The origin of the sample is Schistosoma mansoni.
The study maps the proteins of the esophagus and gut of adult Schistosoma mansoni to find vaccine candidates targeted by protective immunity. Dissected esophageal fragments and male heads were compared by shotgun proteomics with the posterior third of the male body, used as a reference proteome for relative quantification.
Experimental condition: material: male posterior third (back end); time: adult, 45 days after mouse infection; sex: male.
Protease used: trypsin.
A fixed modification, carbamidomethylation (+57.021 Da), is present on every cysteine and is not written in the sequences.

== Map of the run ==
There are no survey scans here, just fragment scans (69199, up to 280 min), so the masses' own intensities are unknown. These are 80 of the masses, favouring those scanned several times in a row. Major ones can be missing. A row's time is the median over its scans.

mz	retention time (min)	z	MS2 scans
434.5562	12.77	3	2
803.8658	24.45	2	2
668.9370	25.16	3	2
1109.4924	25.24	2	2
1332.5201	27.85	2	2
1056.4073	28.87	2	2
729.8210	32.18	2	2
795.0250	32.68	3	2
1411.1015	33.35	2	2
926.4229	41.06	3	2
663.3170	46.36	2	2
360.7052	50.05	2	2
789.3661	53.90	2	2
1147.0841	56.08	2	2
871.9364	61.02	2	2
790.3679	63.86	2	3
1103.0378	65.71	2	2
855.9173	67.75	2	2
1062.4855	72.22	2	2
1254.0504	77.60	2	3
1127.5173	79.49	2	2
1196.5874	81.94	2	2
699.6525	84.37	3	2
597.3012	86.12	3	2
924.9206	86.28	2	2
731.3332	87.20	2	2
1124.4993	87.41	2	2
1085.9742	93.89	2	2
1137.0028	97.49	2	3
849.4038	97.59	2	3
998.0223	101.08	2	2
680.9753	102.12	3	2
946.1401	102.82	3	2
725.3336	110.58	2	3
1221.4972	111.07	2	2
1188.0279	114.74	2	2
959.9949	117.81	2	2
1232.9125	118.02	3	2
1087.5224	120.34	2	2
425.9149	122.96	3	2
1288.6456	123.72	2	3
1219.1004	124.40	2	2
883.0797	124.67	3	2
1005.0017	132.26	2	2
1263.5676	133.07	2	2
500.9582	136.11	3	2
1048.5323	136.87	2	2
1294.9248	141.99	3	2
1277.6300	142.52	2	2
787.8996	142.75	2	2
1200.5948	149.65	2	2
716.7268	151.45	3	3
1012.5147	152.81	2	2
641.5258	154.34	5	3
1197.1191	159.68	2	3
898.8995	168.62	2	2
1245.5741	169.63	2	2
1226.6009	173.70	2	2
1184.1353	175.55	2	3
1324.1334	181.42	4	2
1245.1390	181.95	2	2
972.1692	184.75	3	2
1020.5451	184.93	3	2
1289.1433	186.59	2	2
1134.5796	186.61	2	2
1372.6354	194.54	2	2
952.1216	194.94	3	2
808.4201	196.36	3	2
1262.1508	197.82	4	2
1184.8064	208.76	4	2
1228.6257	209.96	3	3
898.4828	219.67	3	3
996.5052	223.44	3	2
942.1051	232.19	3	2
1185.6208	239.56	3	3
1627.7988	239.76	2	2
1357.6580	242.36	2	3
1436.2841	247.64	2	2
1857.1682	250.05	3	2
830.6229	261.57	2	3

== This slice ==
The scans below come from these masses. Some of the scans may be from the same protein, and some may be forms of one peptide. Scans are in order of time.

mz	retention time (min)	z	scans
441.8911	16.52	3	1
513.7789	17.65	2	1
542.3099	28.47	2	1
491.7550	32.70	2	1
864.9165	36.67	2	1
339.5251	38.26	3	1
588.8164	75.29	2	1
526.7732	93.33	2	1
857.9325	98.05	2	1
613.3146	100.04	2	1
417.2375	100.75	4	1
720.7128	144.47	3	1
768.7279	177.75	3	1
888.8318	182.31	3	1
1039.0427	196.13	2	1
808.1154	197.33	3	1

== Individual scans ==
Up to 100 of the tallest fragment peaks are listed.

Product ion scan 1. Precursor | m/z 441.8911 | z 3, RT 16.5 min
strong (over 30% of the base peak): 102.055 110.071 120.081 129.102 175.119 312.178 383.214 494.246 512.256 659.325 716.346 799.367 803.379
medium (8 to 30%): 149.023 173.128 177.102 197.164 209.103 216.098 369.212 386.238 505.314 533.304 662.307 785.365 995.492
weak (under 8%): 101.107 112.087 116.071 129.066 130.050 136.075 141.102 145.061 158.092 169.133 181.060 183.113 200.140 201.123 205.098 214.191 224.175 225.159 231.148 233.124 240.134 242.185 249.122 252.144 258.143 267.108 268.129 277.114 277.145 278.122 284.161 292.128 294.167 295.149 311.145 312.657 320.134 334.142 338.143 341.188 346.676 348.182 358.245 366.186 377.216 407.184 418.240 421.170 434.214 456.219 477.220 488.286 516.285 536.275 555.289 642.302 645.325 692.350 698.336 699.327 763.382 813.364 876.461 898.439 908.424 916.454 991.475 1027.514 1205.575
Identified fragments: y1 +R at 175.119; y3 +KD at 418.240; y5 +ED at 662.307; y6 +H at 799.367; y7 +V at 898.439; y8 +P at 995.492; b2 +TN at 216.098; y1-NH3 at 158.092; K immonium at 101.107; E immonium at 102.055; H immonium at 110.071; R-NH3 immonium at 112.087
Match: TNLPVHEDKDR (99%)

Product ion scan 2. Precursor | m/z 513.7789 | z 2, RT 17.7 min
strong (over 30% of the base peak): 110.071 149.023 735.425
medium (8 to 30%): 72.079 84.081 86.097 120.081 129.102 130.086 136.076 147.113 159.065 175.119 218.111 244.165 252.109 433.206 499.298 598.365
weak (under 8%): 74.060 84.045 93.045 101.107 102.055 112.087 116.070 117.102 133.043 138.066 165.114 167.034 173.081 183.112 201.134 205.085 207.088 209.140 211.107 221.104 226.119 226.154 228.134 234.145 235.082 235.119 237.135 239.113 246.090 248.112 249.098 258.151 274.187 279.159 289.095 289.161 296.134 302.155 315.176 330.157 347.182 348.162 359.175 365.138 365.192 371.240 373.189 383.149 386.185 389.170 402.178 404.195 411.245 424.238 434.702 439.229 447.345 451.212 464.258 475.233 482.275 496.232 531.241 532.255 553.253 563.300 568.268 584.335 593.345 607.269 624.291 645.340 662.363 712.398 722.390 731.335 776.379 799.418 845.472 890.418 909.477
Identified fragments: y1 +R at 175.119; y4 +QLM[+15.9949] at 563.300; y5 +V at 662.363; y6 +H at 799.418; b2 +VQ at 228.134; b3 +H at 365.192; b4 +V at 464.258; y3-CH4SO at 371.240; y4-CH4SO at 499.298; y5-CH4SO at 598.365; y5-NH3 at 645.340; y6-CH4SO at 735.425; b2-NH3 at 211.107; b3-H2O at 347.182; b3-NH3 at 348.162; V immonium at 72.079; Q-NH3 immonium at 84.045; L/I immonium at 86.097; H immonium at 110.071; R-NH3 immonium at 112.087
Match: VQHVQLM[+15.9949]R (99%)
Likely co-fragmented peptide: HNMLGACPK [z=2] - y1 at 147.113; y2 at 244.165; b2 at 252.109; b3 at 383.149; y3 at 404.195; y4 at 475.233; b4 at 496.232; y5 at 532.255; b5 at 553.253; b6 at 624.291; y7 at 776.379; y8 at 890.418

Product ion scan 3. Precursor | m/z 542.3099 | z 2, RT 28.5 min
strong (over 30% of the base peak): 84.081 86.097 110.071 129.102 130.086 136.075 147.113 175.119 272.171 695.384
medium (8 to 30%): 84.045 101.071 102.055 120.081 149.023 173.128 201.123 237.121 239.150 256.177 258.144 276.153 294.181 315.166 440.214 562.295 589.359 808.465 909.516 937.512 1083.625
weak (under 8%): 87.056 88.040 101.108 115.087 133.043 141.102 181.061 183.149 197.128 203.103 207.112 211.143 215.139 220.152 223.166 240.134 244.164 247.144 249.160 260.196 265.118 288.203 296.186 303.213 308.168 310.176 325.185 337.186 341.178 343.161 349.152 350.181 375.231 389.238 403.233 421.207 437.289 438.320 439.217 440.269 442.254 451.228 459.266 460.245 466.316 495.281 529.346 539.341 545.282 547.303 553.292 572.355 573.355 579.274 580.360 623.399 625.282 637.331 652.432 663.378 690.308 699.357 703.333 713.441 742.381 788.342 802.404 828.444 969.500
Identified fragments: y1 +K at 147.113; y2 +E at 276.153; y3 +L at 389.238; y7 at 828.444; b2 +VR at 256.177; b4 +PL at 466.316; b5 +N at 580.360; b6 +D at 695.384; b7 +L at 808.465; b8 +E at 937.512; y1-H2O at 129.102; y1-NH3 at 130.086; y2-H2O at 258.144; b2-NH3 at 239.150; b8-H2O++ at 460.245; a4 at 438.320; a8 at 909.516; internal PLN at 325.185; internal LND at 343.161; internal PLND at 440.214; E-H2O immonium at 84.045; K-NH3 immonium at 84.081; L/I immonium at 86.097; N immonium at 87.056; D immonium at 88.040; K immonium at 101.108; E immonium at 102.055
Match: VRPLNDLEK (99%)

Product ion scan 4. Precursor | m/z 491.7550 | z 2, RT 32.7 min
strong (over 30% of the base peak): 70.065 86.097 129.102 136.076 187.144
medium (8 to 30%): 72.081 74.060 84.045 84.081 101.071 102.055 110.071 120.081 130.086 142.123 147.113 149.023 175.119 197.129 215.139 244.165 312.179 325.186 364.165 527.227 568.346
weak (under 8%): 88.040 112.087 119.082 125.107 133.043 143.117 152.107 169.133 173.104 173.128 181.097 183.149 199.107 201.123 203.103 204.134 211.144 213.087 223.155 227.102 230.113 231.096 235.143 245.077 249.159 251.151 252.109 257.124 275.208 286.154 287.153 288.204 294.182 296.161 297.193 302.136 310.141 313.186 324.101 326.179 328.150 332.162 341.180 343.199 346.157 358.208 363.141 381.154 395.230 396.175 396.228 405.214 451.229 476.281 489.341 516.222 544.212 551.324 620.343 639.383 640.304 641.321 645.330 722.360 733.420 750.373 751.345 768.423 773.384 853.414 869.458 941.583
Identified fragments: y1 +K at 147.113; y2 +G at 204.134; y3 +C at 364.165; y4 +Y at 527.227; b2 +LT at 215.139; b3 +Q at 343.199; y1-H2O at 129.102; y1-NH3 at 130.086; y3-H2O at 346.157; y6-NH3 at 751.345; b2-H2O at 197.129; b3-H2O at 325.186; a2 at 187.144; internal QLY at 405.214; T immonium at 74.060; Q-NH3 immonium at 84.045; K-NH3 immonium at 84.081; L/I immonium at 86.097; Q immonium at 101.071; C(cam) immonium at 133.043; Y immonium at 136.076
Match: LTQLYCGK (99%)

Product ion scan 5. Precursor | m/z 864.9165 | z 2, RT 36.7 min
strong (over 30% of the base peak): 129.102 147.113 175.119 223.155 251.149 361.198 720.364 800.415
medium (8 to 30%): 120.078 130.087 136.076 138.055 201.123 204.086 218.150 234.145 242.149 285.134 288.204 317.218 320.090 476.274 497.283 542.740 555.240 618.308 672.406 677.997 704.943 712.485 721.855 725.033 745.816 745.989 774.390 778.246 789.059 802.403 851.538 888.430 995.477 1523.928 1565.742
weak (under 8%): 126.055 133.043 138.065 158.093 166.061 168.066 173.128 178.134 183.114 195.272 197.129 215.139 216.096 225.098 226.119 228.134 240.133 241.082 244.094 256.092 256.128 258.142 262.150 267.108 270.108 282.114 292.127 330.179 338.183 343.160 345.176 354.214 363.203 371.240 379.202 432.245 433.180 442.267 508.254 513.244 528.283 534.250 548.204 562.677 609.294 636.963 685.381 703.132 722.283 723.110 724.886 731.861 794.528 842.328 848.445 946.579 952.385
Identified fragments: y1 +K at 147.113; y2 +A at 218.150; b2 +HL at 251.149; b3 +Q at 379.202; b4 +E at 508.254; b5 +T at 609.294; b9++ at 542.740; y1-H2O at 129.102; y1-NH3 at 130.087; y2-NH3 at 201.123; y4-H2O at 442.267; y7-H2O at 774.390; y8-H2O at 888.430; b3-H2O at 361.198; a2 at 223.155
Match: HLQETVDNM[+15.9949]NAEIAK (99%)

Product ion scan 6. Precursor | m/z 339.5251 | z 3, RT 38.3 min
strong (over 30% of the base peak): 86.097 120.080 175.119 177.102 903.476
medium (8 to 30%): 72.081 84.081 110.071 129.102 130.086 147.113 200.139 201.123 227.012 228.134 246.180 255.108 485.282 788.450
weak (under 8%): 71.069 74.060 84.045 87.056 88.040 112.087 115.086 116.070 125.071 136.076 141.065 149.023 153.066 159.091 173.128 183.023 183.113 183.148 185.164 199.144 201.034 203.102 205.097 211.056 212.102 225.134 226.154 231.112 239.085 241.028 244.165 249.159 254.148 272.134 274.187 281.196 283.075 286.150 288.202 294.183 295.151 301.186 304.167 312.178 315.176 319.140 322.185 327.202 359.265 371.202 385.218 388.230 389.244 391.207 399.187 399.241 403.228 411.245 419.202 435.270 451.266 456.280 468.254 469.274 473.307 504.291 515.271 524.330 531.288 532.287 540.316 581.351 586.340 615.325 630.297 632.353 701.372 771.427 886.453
Identified fragments: y1 +R at 175.119; y2 +V at 274.187; y3 +N at 388.230; y4 +P at 485.282; y5 +F at 632.353; y6 +R at 788.450; y7 +D at 903.476; b3 +LDR at 385.218; b4 +F at 532.287; b5++ +P at 315.176; y3-NH3 at 371.202; y4-NH3 at 468.254; y5-NH3 at 615.325; y6-NH3 at 771.427; y7-NH3 at 886.453; a2 at 201.123; a4 at 504.291; internal PN at 212.102; internal DR at 272.134; internal DRF at 419.202; internal RFPN at 515.271; V immonium at 72.081; L/I immonium at 86.097; N immonium at 87.056; D immonium at 88.040; R-NH3 immonium at 112.087; F immonium at 120.080
Match: LDRFPNVR (99%)

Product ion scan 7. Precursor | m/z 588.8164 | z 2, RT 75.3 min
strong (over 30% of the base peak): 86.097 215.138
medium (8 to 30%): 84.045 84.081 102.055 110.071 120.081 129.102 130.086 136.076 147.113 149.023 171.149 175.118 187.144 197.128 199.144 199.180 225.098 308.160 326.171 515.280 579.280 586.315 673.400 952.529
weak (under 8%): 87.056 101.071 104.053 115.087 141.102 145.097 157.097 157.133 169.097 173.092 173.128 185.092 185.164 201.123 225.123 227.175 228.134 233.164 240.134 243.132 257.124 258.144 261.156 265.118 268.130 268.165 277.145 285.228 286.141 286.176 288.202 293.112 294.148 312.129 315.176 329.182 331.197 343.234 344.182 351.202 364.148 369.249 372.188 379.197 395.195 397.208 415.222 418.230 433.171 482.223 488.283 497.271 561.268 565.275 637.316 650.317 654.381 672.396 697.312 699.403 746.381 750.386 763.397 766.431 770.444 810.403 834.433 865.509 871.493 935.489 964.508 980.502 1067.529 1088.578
Identified fragments: y1 +R at 175.118; y6 at 766.431; y7 +V at 865.509; y8 +S at 952.529; b2 +SH at 225.098; b3 +S at 312.129; y8-NH3 at 935.489; L/I immonium at 86.097; M immonium at 104.053; H immonium at 110.071; F immonium at 120.081
Match: SHSVFMITVR (80%); anything else (20%)

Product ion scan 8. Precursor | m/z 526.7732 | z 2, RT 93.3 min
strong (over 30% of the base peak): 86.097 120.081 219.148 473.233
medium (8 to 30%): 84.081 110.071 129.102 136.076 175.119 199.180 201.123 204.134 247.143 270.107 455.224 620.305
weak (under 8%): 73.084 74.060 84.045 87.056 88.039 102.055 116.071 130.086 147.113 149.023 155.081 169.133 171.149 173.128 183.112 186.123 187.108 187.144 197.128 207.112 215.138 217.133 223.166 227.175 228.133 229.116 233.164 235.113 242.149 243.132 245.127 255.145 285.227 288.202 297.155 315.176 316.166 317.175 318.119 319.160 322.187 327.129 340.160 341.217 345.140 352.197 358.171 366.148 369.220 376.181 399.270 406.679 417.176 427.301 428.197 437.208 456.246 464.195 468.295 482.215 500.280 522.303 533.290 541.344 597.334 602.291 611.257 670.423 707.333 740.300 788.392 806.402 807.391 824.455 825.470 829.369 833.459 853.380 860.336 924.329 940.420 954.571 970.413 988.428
Identified fragments: y1 +K at 147.113; y2 +G at 204.134; y3 +D at 319.160; y4 +G at 376.181; y5 +P at 473.233; y6 +F at 620.305; y7 +S at 707.333; y8 +V at 806.402; b2 +FV at 247.143; y1-H2O at 129.102; y1-NH3 at 130.086; y2-H2O at 186.123; y2-NH3 at 187.108; y4-H2O at 358.171; y5-H2O at 455.224; y6-H2O at 602.291; y8-H2O at 788.392; a2 at 219.148; internal PG at 155.081; internal FP-CO at 217.133; internal FP at 245.127; internal PGD at 270.107; internal PGDG at 327.129; internal FPGD at 417.176; K-NH3 immonium at 84.081; D immonium at 88.039; F immonium at 120.081
Match: FVVSFPGDGK (99%)
Likely co-fragmented peptide: LLNIEVPPR [z=2] - y1 at 175.119; b2 at 227.175; b3 at 341.217; y4 at 468.295; y5 at 597.334; y7 at 824.455

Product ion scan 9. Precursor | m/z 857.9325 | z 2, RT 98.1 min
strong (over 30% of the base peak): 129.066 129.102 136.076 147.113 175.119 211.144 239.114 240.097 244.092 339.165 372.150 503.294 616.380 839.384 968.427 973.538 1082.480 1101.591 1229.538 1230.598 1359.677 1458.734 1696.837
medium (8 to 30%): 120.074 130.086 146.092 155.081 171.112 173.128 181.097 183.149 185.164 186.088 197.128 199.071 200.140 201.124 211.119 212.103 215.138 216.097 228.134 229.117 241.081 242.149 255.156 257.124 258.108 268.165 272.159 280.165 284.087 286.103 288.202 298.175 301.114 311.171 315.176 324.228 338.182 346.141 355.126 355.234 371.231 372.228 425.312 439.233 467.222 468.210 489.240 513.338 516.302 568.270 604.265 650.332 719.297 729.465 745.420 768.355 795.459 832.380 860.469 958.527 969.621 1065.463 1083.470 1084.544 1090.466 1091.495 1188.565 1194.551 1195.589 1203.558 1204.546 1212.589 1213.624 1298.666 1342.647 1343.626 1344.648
Identified fragments: y1 +R at 175.119; y2 +L at 288.202; y4 +NT at 503.294; y5 +I at 616.380; y6 +I at 729.465; y8 +DE at 973.538; y9 +Q at 1101.591; y11 +EE at 1359.677; y12 +V at 1458.734; b2 +QQ at 257.124; b10 at 1212.589; y3-NH3 at 372.228; y9-NH3 at 1084.544; y10-NH3 at 1213.624; y11-NH3 at 1342.647; b2-H2O at 239.114; b2-NH3 at 240.097; b3-H2O at 338.182; b3-NH3 at 339.165; b4-H2O at 467.222; b4-NH3 at 468.210; b9-NH3 at 1082.480; b10-H2O at 1194.551
Match: QQVEEQDEIINTLR (99%)
Likely co-fragmented peptide: NEQLFNEAAEEYTR [z=2] - b2 at 244.092; b3 at 372.150; y3 at 439.233; y4 at 568.270; y6 at 768.355; y7 at 839.384; y8 at 968.427; y10 at 1229.538

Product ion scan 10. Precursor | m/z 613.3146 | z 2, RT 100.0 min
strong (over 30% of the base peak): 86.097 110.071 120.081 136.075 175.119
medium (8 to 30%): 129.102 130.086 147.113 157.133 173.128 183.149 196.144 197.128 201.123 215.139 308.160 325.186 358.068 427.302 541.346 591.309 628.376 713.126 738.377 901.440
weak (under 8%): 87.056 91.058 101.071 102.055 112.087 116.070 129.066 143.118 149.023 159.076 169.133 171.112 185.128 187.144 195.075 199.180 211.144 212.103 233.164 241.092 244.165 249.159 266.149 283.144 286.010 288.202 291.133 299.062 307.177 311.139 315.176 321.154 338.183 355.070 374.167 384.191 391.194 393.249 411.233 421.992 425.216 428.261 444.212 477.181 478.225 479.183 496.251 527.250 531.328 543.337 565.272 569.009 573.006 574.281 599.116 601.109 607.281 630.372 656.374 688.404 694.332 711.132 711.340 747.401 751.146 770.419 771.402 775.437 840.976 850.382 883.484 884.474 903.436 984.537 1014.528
Identified fragments: y1 +R at 175.119; y3 +TD at 391.194; y4 +S at 478.225; y5 +L at 591.309; y6 +F at 738.377; y7 +Y at 901.440; y8 +I at 1014.528; b2 +NP at 212.103; b3 +I at 325.186; y3-NH3 at 374.167; y5-NH3 at 574.281; b2-NH3 at 195.075; b3-H2O at 307.177; b3-NH3 at 308.160; a1 at 87.056; internal LS-CO at 173.128; internal PI-CO at 183.149; internal LS at 201.123; internal PI at 211.144; internal YF-CO at 283.144; internal YF at 311.139; L/I immonium at 86.097; R-NH3 immonium at 112.087; F immonium at 120.081; Y immonium at 136.075
Match: NPIYFLSTDR (99%)

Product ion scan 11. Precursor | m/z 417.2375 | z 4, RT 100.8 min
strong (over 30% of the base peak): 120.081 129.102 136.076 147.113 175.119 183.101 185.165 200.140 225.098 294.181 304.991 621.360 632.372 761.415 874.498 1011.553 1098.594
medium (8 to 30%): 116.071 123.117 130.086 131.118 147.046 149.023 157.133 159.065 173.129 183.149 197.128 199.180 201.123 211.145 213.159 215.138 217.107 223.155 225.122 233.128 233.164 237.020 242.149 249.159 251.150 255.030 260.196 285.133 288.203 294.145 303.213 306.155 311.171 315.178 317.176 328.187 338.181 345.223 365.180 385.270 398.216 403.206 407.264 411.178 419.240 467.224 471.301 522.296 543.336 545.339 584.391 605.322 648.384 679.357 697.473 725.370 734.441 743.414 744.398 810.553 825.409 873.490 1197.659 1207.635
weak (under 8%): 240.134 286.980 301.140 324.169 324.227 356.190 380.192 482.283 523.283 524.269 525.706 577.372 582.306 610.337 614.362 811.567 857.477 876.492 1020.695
Identified fragments: y1 +R at 175.119; y2 +K at 303.213; y4 +EL at 545.339; y5 +S at 632.372; y6 +E at 761.415; y7 +L at 874.498; y8 +H at 1011.553; y9 +S at 1098.594; y10 +V at 1197.659; b2 +LQ at 242.149; b3 +N at 356.190; y3-NH3++ at 200.140; y5-H2O at 614.362; y7-NH3 at 857.477; b2-NH3 at 225.122; b3-H2O at 338.181; internal VSH-H2O at 306.155; internal VSH at 324.169; internal HLE at 380.192; internal SHLE at 467.224
Match: LQNIVSHLESELKR (99%)

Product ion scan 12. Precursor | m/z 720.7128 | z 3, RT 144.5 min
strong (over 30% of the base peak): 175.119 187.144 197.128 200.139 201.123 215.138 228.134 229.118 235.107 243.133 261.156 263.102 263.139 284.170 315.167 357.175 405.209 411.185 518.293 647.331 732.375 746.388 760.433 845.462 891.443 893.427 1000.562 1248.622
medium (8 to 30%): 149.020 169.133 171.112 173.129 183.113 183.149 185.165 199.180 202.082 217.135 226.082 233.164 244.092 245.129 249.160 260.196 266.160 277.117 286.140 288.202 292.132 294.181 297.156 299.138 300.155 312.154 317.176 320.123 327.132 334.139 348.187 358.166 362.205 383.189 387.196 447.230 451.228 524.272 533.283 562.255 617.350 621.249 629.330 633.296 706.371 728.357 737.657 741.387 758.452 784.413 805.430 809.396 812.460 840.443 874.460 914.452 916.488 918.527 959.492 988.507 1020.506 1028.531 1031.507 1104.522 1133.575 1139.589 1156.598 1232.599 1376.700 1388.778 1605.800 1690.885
Identified fragments: y2 +NK at 261.156; y3 +S at 348.187; y4 +G at 405.209; y5 +L at 518.293; y6 +E at 647.331; y7 +L at 760.433; y8 +M at 891.443; y9 +E at 1020.506; y10 +L at 1133.575; y11 +D at 1248.622; y12 +K at 1376.700; y15 +SNL at 1690.885; y17++ +NL at 959.492; b2 +IE at 243.133; b3 +N at 357.175; b7 at 784.413; y4-H2O at 387.196; y6-H2O at 629.330; y6-H2O++ at 315.167; a2 at 215.138; internal ELG at 300.155
Match: IENLSNLKDLEMLELGSNK (99%)
Likely co-fragmented peptide: DFFDAVIADYHK [z=2] - b2 at 263.102; y2 at 284.170; y3 at 447.230; y5 at 633.296; y8 at 916.488; y9 at 1031.507

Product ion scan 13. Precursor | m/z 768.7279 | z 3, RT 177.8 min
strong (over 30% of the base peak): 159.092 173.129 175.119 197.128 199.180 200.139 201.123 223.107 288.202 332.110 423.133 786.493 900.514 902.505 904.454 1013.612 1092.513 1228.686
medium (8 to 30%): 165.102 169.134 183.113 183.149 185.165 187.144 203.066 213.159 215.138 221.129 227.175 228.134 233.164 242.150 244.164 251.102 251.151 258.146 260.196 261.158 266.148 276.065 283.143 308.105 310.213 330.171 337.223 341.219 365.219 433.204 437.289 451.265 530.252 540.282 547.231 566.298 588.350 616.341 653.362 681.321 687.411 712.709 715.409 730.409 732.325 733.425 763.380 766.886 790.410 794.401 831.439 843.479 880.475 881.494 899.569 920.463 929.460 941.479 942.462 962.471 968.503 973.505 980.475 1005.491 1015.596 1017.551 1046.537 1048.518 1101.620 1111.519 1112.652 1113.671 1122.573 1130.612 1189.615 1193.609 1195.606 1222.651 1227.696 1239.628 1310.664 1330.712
Identified fragments: y1 +R at 175.119; y4 +YTT at 540.282; y5 +L at 653.362; y6 +H at 790.410; y7 +N at 904.454; y8 +L at 1017.551; y9 +L at 1130.612; y11 +AE at 1330.712; b2 +SD at 203.066; b3 +E at 332.110; b5 +VV at 530.252
Match: SDEVVKDSLAELLNHLYTTR via the M+1 peak (90%)

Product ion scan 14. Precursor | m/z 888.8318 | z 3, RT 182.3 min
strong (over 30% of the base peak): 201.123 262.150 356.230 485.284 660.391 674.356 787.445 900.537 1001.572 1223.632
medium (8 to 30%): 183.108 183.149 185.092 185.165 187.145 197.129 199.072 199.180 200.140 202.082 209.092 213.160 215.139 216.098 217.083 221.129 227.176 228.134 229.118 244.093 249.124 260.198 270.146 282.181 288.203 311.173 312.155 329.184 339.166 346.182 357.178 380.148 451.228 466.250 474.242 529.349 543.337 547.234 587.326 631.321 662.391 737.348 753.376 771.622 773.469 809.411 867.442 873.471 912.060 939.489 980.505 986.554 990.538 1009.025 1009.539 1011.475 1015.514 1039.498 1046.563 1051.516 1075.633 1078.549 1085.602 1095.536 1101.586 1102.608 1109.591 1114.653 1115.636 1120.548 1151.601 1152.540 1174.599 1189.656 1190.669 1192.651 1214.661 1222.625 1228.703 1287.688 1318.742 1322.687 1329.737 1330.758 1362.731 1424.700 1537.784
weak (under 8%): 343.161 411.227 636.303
Identified fragments: y3 +GNR at 346.182; y4 +Q at 474.242; y5 +I at 587.326; y6 +S at 674.356; y7 +L at 787.445; y8 +I at 900.537; y9 +T at 1001.572; y10 +L at 1114.653; y11 +N at 1228.703; y12 +T at 1329.737; b3 +NKI at 356.230; b11 at 1222.625; internal IPA at 282.181; internal NLT-H2O at 311.173; internal NLT at 329.184; internal IEN-H2O at 339.166; internal NLD at 343.161; internal IEN at 357.178
Match: NKIPAIENLDNLTNLTILSIQGNR (90%)

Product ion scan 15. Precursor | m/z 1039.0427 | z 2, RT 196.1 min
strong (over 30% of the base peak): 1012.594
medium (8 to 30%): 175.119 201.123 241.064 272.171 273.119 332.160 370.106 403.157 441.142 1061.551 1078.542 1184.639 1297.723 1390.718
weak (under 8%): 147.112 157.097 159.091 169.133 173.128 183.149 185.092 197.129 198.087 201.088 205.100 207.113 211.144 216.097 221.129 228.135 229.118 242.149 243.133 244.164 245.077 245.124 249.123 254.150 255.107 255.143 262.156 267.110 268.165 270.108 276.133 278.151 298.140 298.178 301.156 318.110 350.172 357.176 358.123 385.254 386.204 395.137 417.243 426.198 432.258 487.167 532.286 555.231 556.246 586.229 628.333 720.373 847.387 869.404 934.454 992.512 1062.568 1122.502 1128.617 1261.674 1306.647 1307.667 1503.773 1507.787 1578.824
Identified fragments: y1 +R at 175.119; y2 +P at 272.171; y3 +I at 385.254; y9 at 1012.594; y11 +GD at 1184.639; y12 +L at 1297.723; b2 +TF at 249.123; b3 +T at 350.172; y2-NH3 at 255.143; b3-H2O at 332.160; a2 at 221.129; internal GDP at 270.108; internal MEG at 318.110
Match: TFTMEGILGDPVFQGVIPR (90%)

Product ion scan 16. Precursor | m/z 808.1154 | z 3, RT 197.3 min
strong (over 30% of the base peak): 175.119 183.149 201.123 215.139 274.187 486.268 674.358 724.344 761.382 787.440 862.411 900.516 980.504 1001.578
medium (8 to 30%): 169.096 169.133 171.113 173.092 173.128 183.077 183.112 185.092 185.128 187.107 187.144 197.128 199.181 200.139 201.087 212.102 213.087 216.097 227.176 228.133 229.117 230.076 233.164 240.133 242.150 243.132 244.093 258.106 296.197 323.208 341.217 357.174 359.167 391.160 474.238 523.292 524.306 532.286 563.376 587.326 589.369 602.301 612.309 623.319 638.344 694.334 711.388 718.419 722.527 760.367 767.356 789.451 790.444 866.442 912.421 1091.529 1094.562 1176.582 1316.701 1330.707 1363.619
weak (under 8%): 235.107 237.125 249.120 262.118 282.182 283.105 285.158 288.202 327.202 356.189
Against scan 14, the neutral mass is about 242.15 Da lighter. The peaks in common include that scan's y4, y5, y6, y7, y8 and y9.
Identified fragments: y1 +R at 175.119; y4 +QGN at 474.238; y5 +I at 587.326; y6 +S at 674.358; y7 +L at 787.440; y8 +I at 900.516; y9 +T at 1001.578; b3 +IPA at 282.182; b5 +IE at 524.306; b6 +N at 638.344; b9 +LDN at 980.504; a2 at 183.149; internal IEN at 357.174
Match: IPAIENLDNLTNLTILSIQGNR (99%)

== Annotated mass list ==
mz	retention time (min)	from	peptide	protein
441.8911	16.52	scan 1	TNLPVHEDKDR	Kinesin heavy chain (A0A3Q0KBF8)
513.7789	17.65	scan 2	VQHVQLM[+15.9949]R	Kinesin heavy chain (A0A3Q0KBF8)
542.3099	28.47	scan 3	VRPLNDLEK	Kinesin heavy chain (A0A3Q0KBF8)
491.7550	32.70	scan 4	LTQLYCGK	Protein phosphatase 1 regulatory subunit 7 (G4VPR7)
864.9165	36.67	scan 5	HLQETVDNM[+15.9949]NAEIAK	Kinesin heavy chain (A0A3Q0KBF8)
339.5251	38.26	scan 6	LDRFPNVR	Protein phosphatase 1 regulatory subunit 7 (G4VPR7)
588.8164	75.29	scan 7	SHSVFMITVR (uncertain)	Kinesin heavy chain (A0A3Q0KBF8), if the peptide is right
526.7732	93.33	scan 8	FVVSFPGDGK	Kinesin heavy chain (A0A3Q0KBF8)
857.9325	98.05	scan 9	QQVEEQDEIINTLR	Kinesin heavy chain (A0A3Q0KBF8)
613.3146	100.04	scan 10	NPIYFLSTDR	Protein phosphatase 1 regulatory subunit 7 (G4VPR7)
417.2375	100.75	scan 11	LQNIVSHLESELKR	Kinesin heavy chain (A0A3Q0KBF8)
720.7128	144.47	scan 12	IENLSNLKDLEMLELGSNK	Protein phosphatase 1 regulatory subunit 7 (G4VPR7)
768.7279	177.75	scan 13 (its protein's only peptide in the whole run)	SDEVVKDSLAELLNHLYTTR via the M+1 peak	Rho-GAP domain-containing protein (A0A3Q0KNL3) (rests on one peptide)
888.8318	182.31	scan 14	NKIPAIENLDNLTNLTILSIQGNR	Protein phosphatase 1 regulatory subunit 7 (G4VPR7)
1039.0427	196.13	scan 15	TFTMEGILGDPVFQGVIPR	Kinesin heavy chain (A0A3Q0KBF8)
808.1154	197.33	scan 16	IPAIENLDNLTNLTILSIQGNR	Protein phosphatase 1 regulatory subunit 7 (G4VPR7)

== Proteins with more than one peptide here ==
- Scans 1, 2, 3, 5, 8, 9, 11 and 15: 8 peptides of Kinesin heavy chain (A0A3Q0KBF8). These scans cover residues 11-19, 25-34, 90-108, 149-159, 352-365, 479-492, 644-651 and 687-701 of its 1040 residues. Scan 7 may belong here too.
- Scans 4, 6, 10, 12, 14 and 16: 6 peptides of Protein phosphatase 1 regulatory subunit 7 (G4VPR7). These scans cover residues 50-57, 136-154, 167-198 and 288-297 of its 327 residues.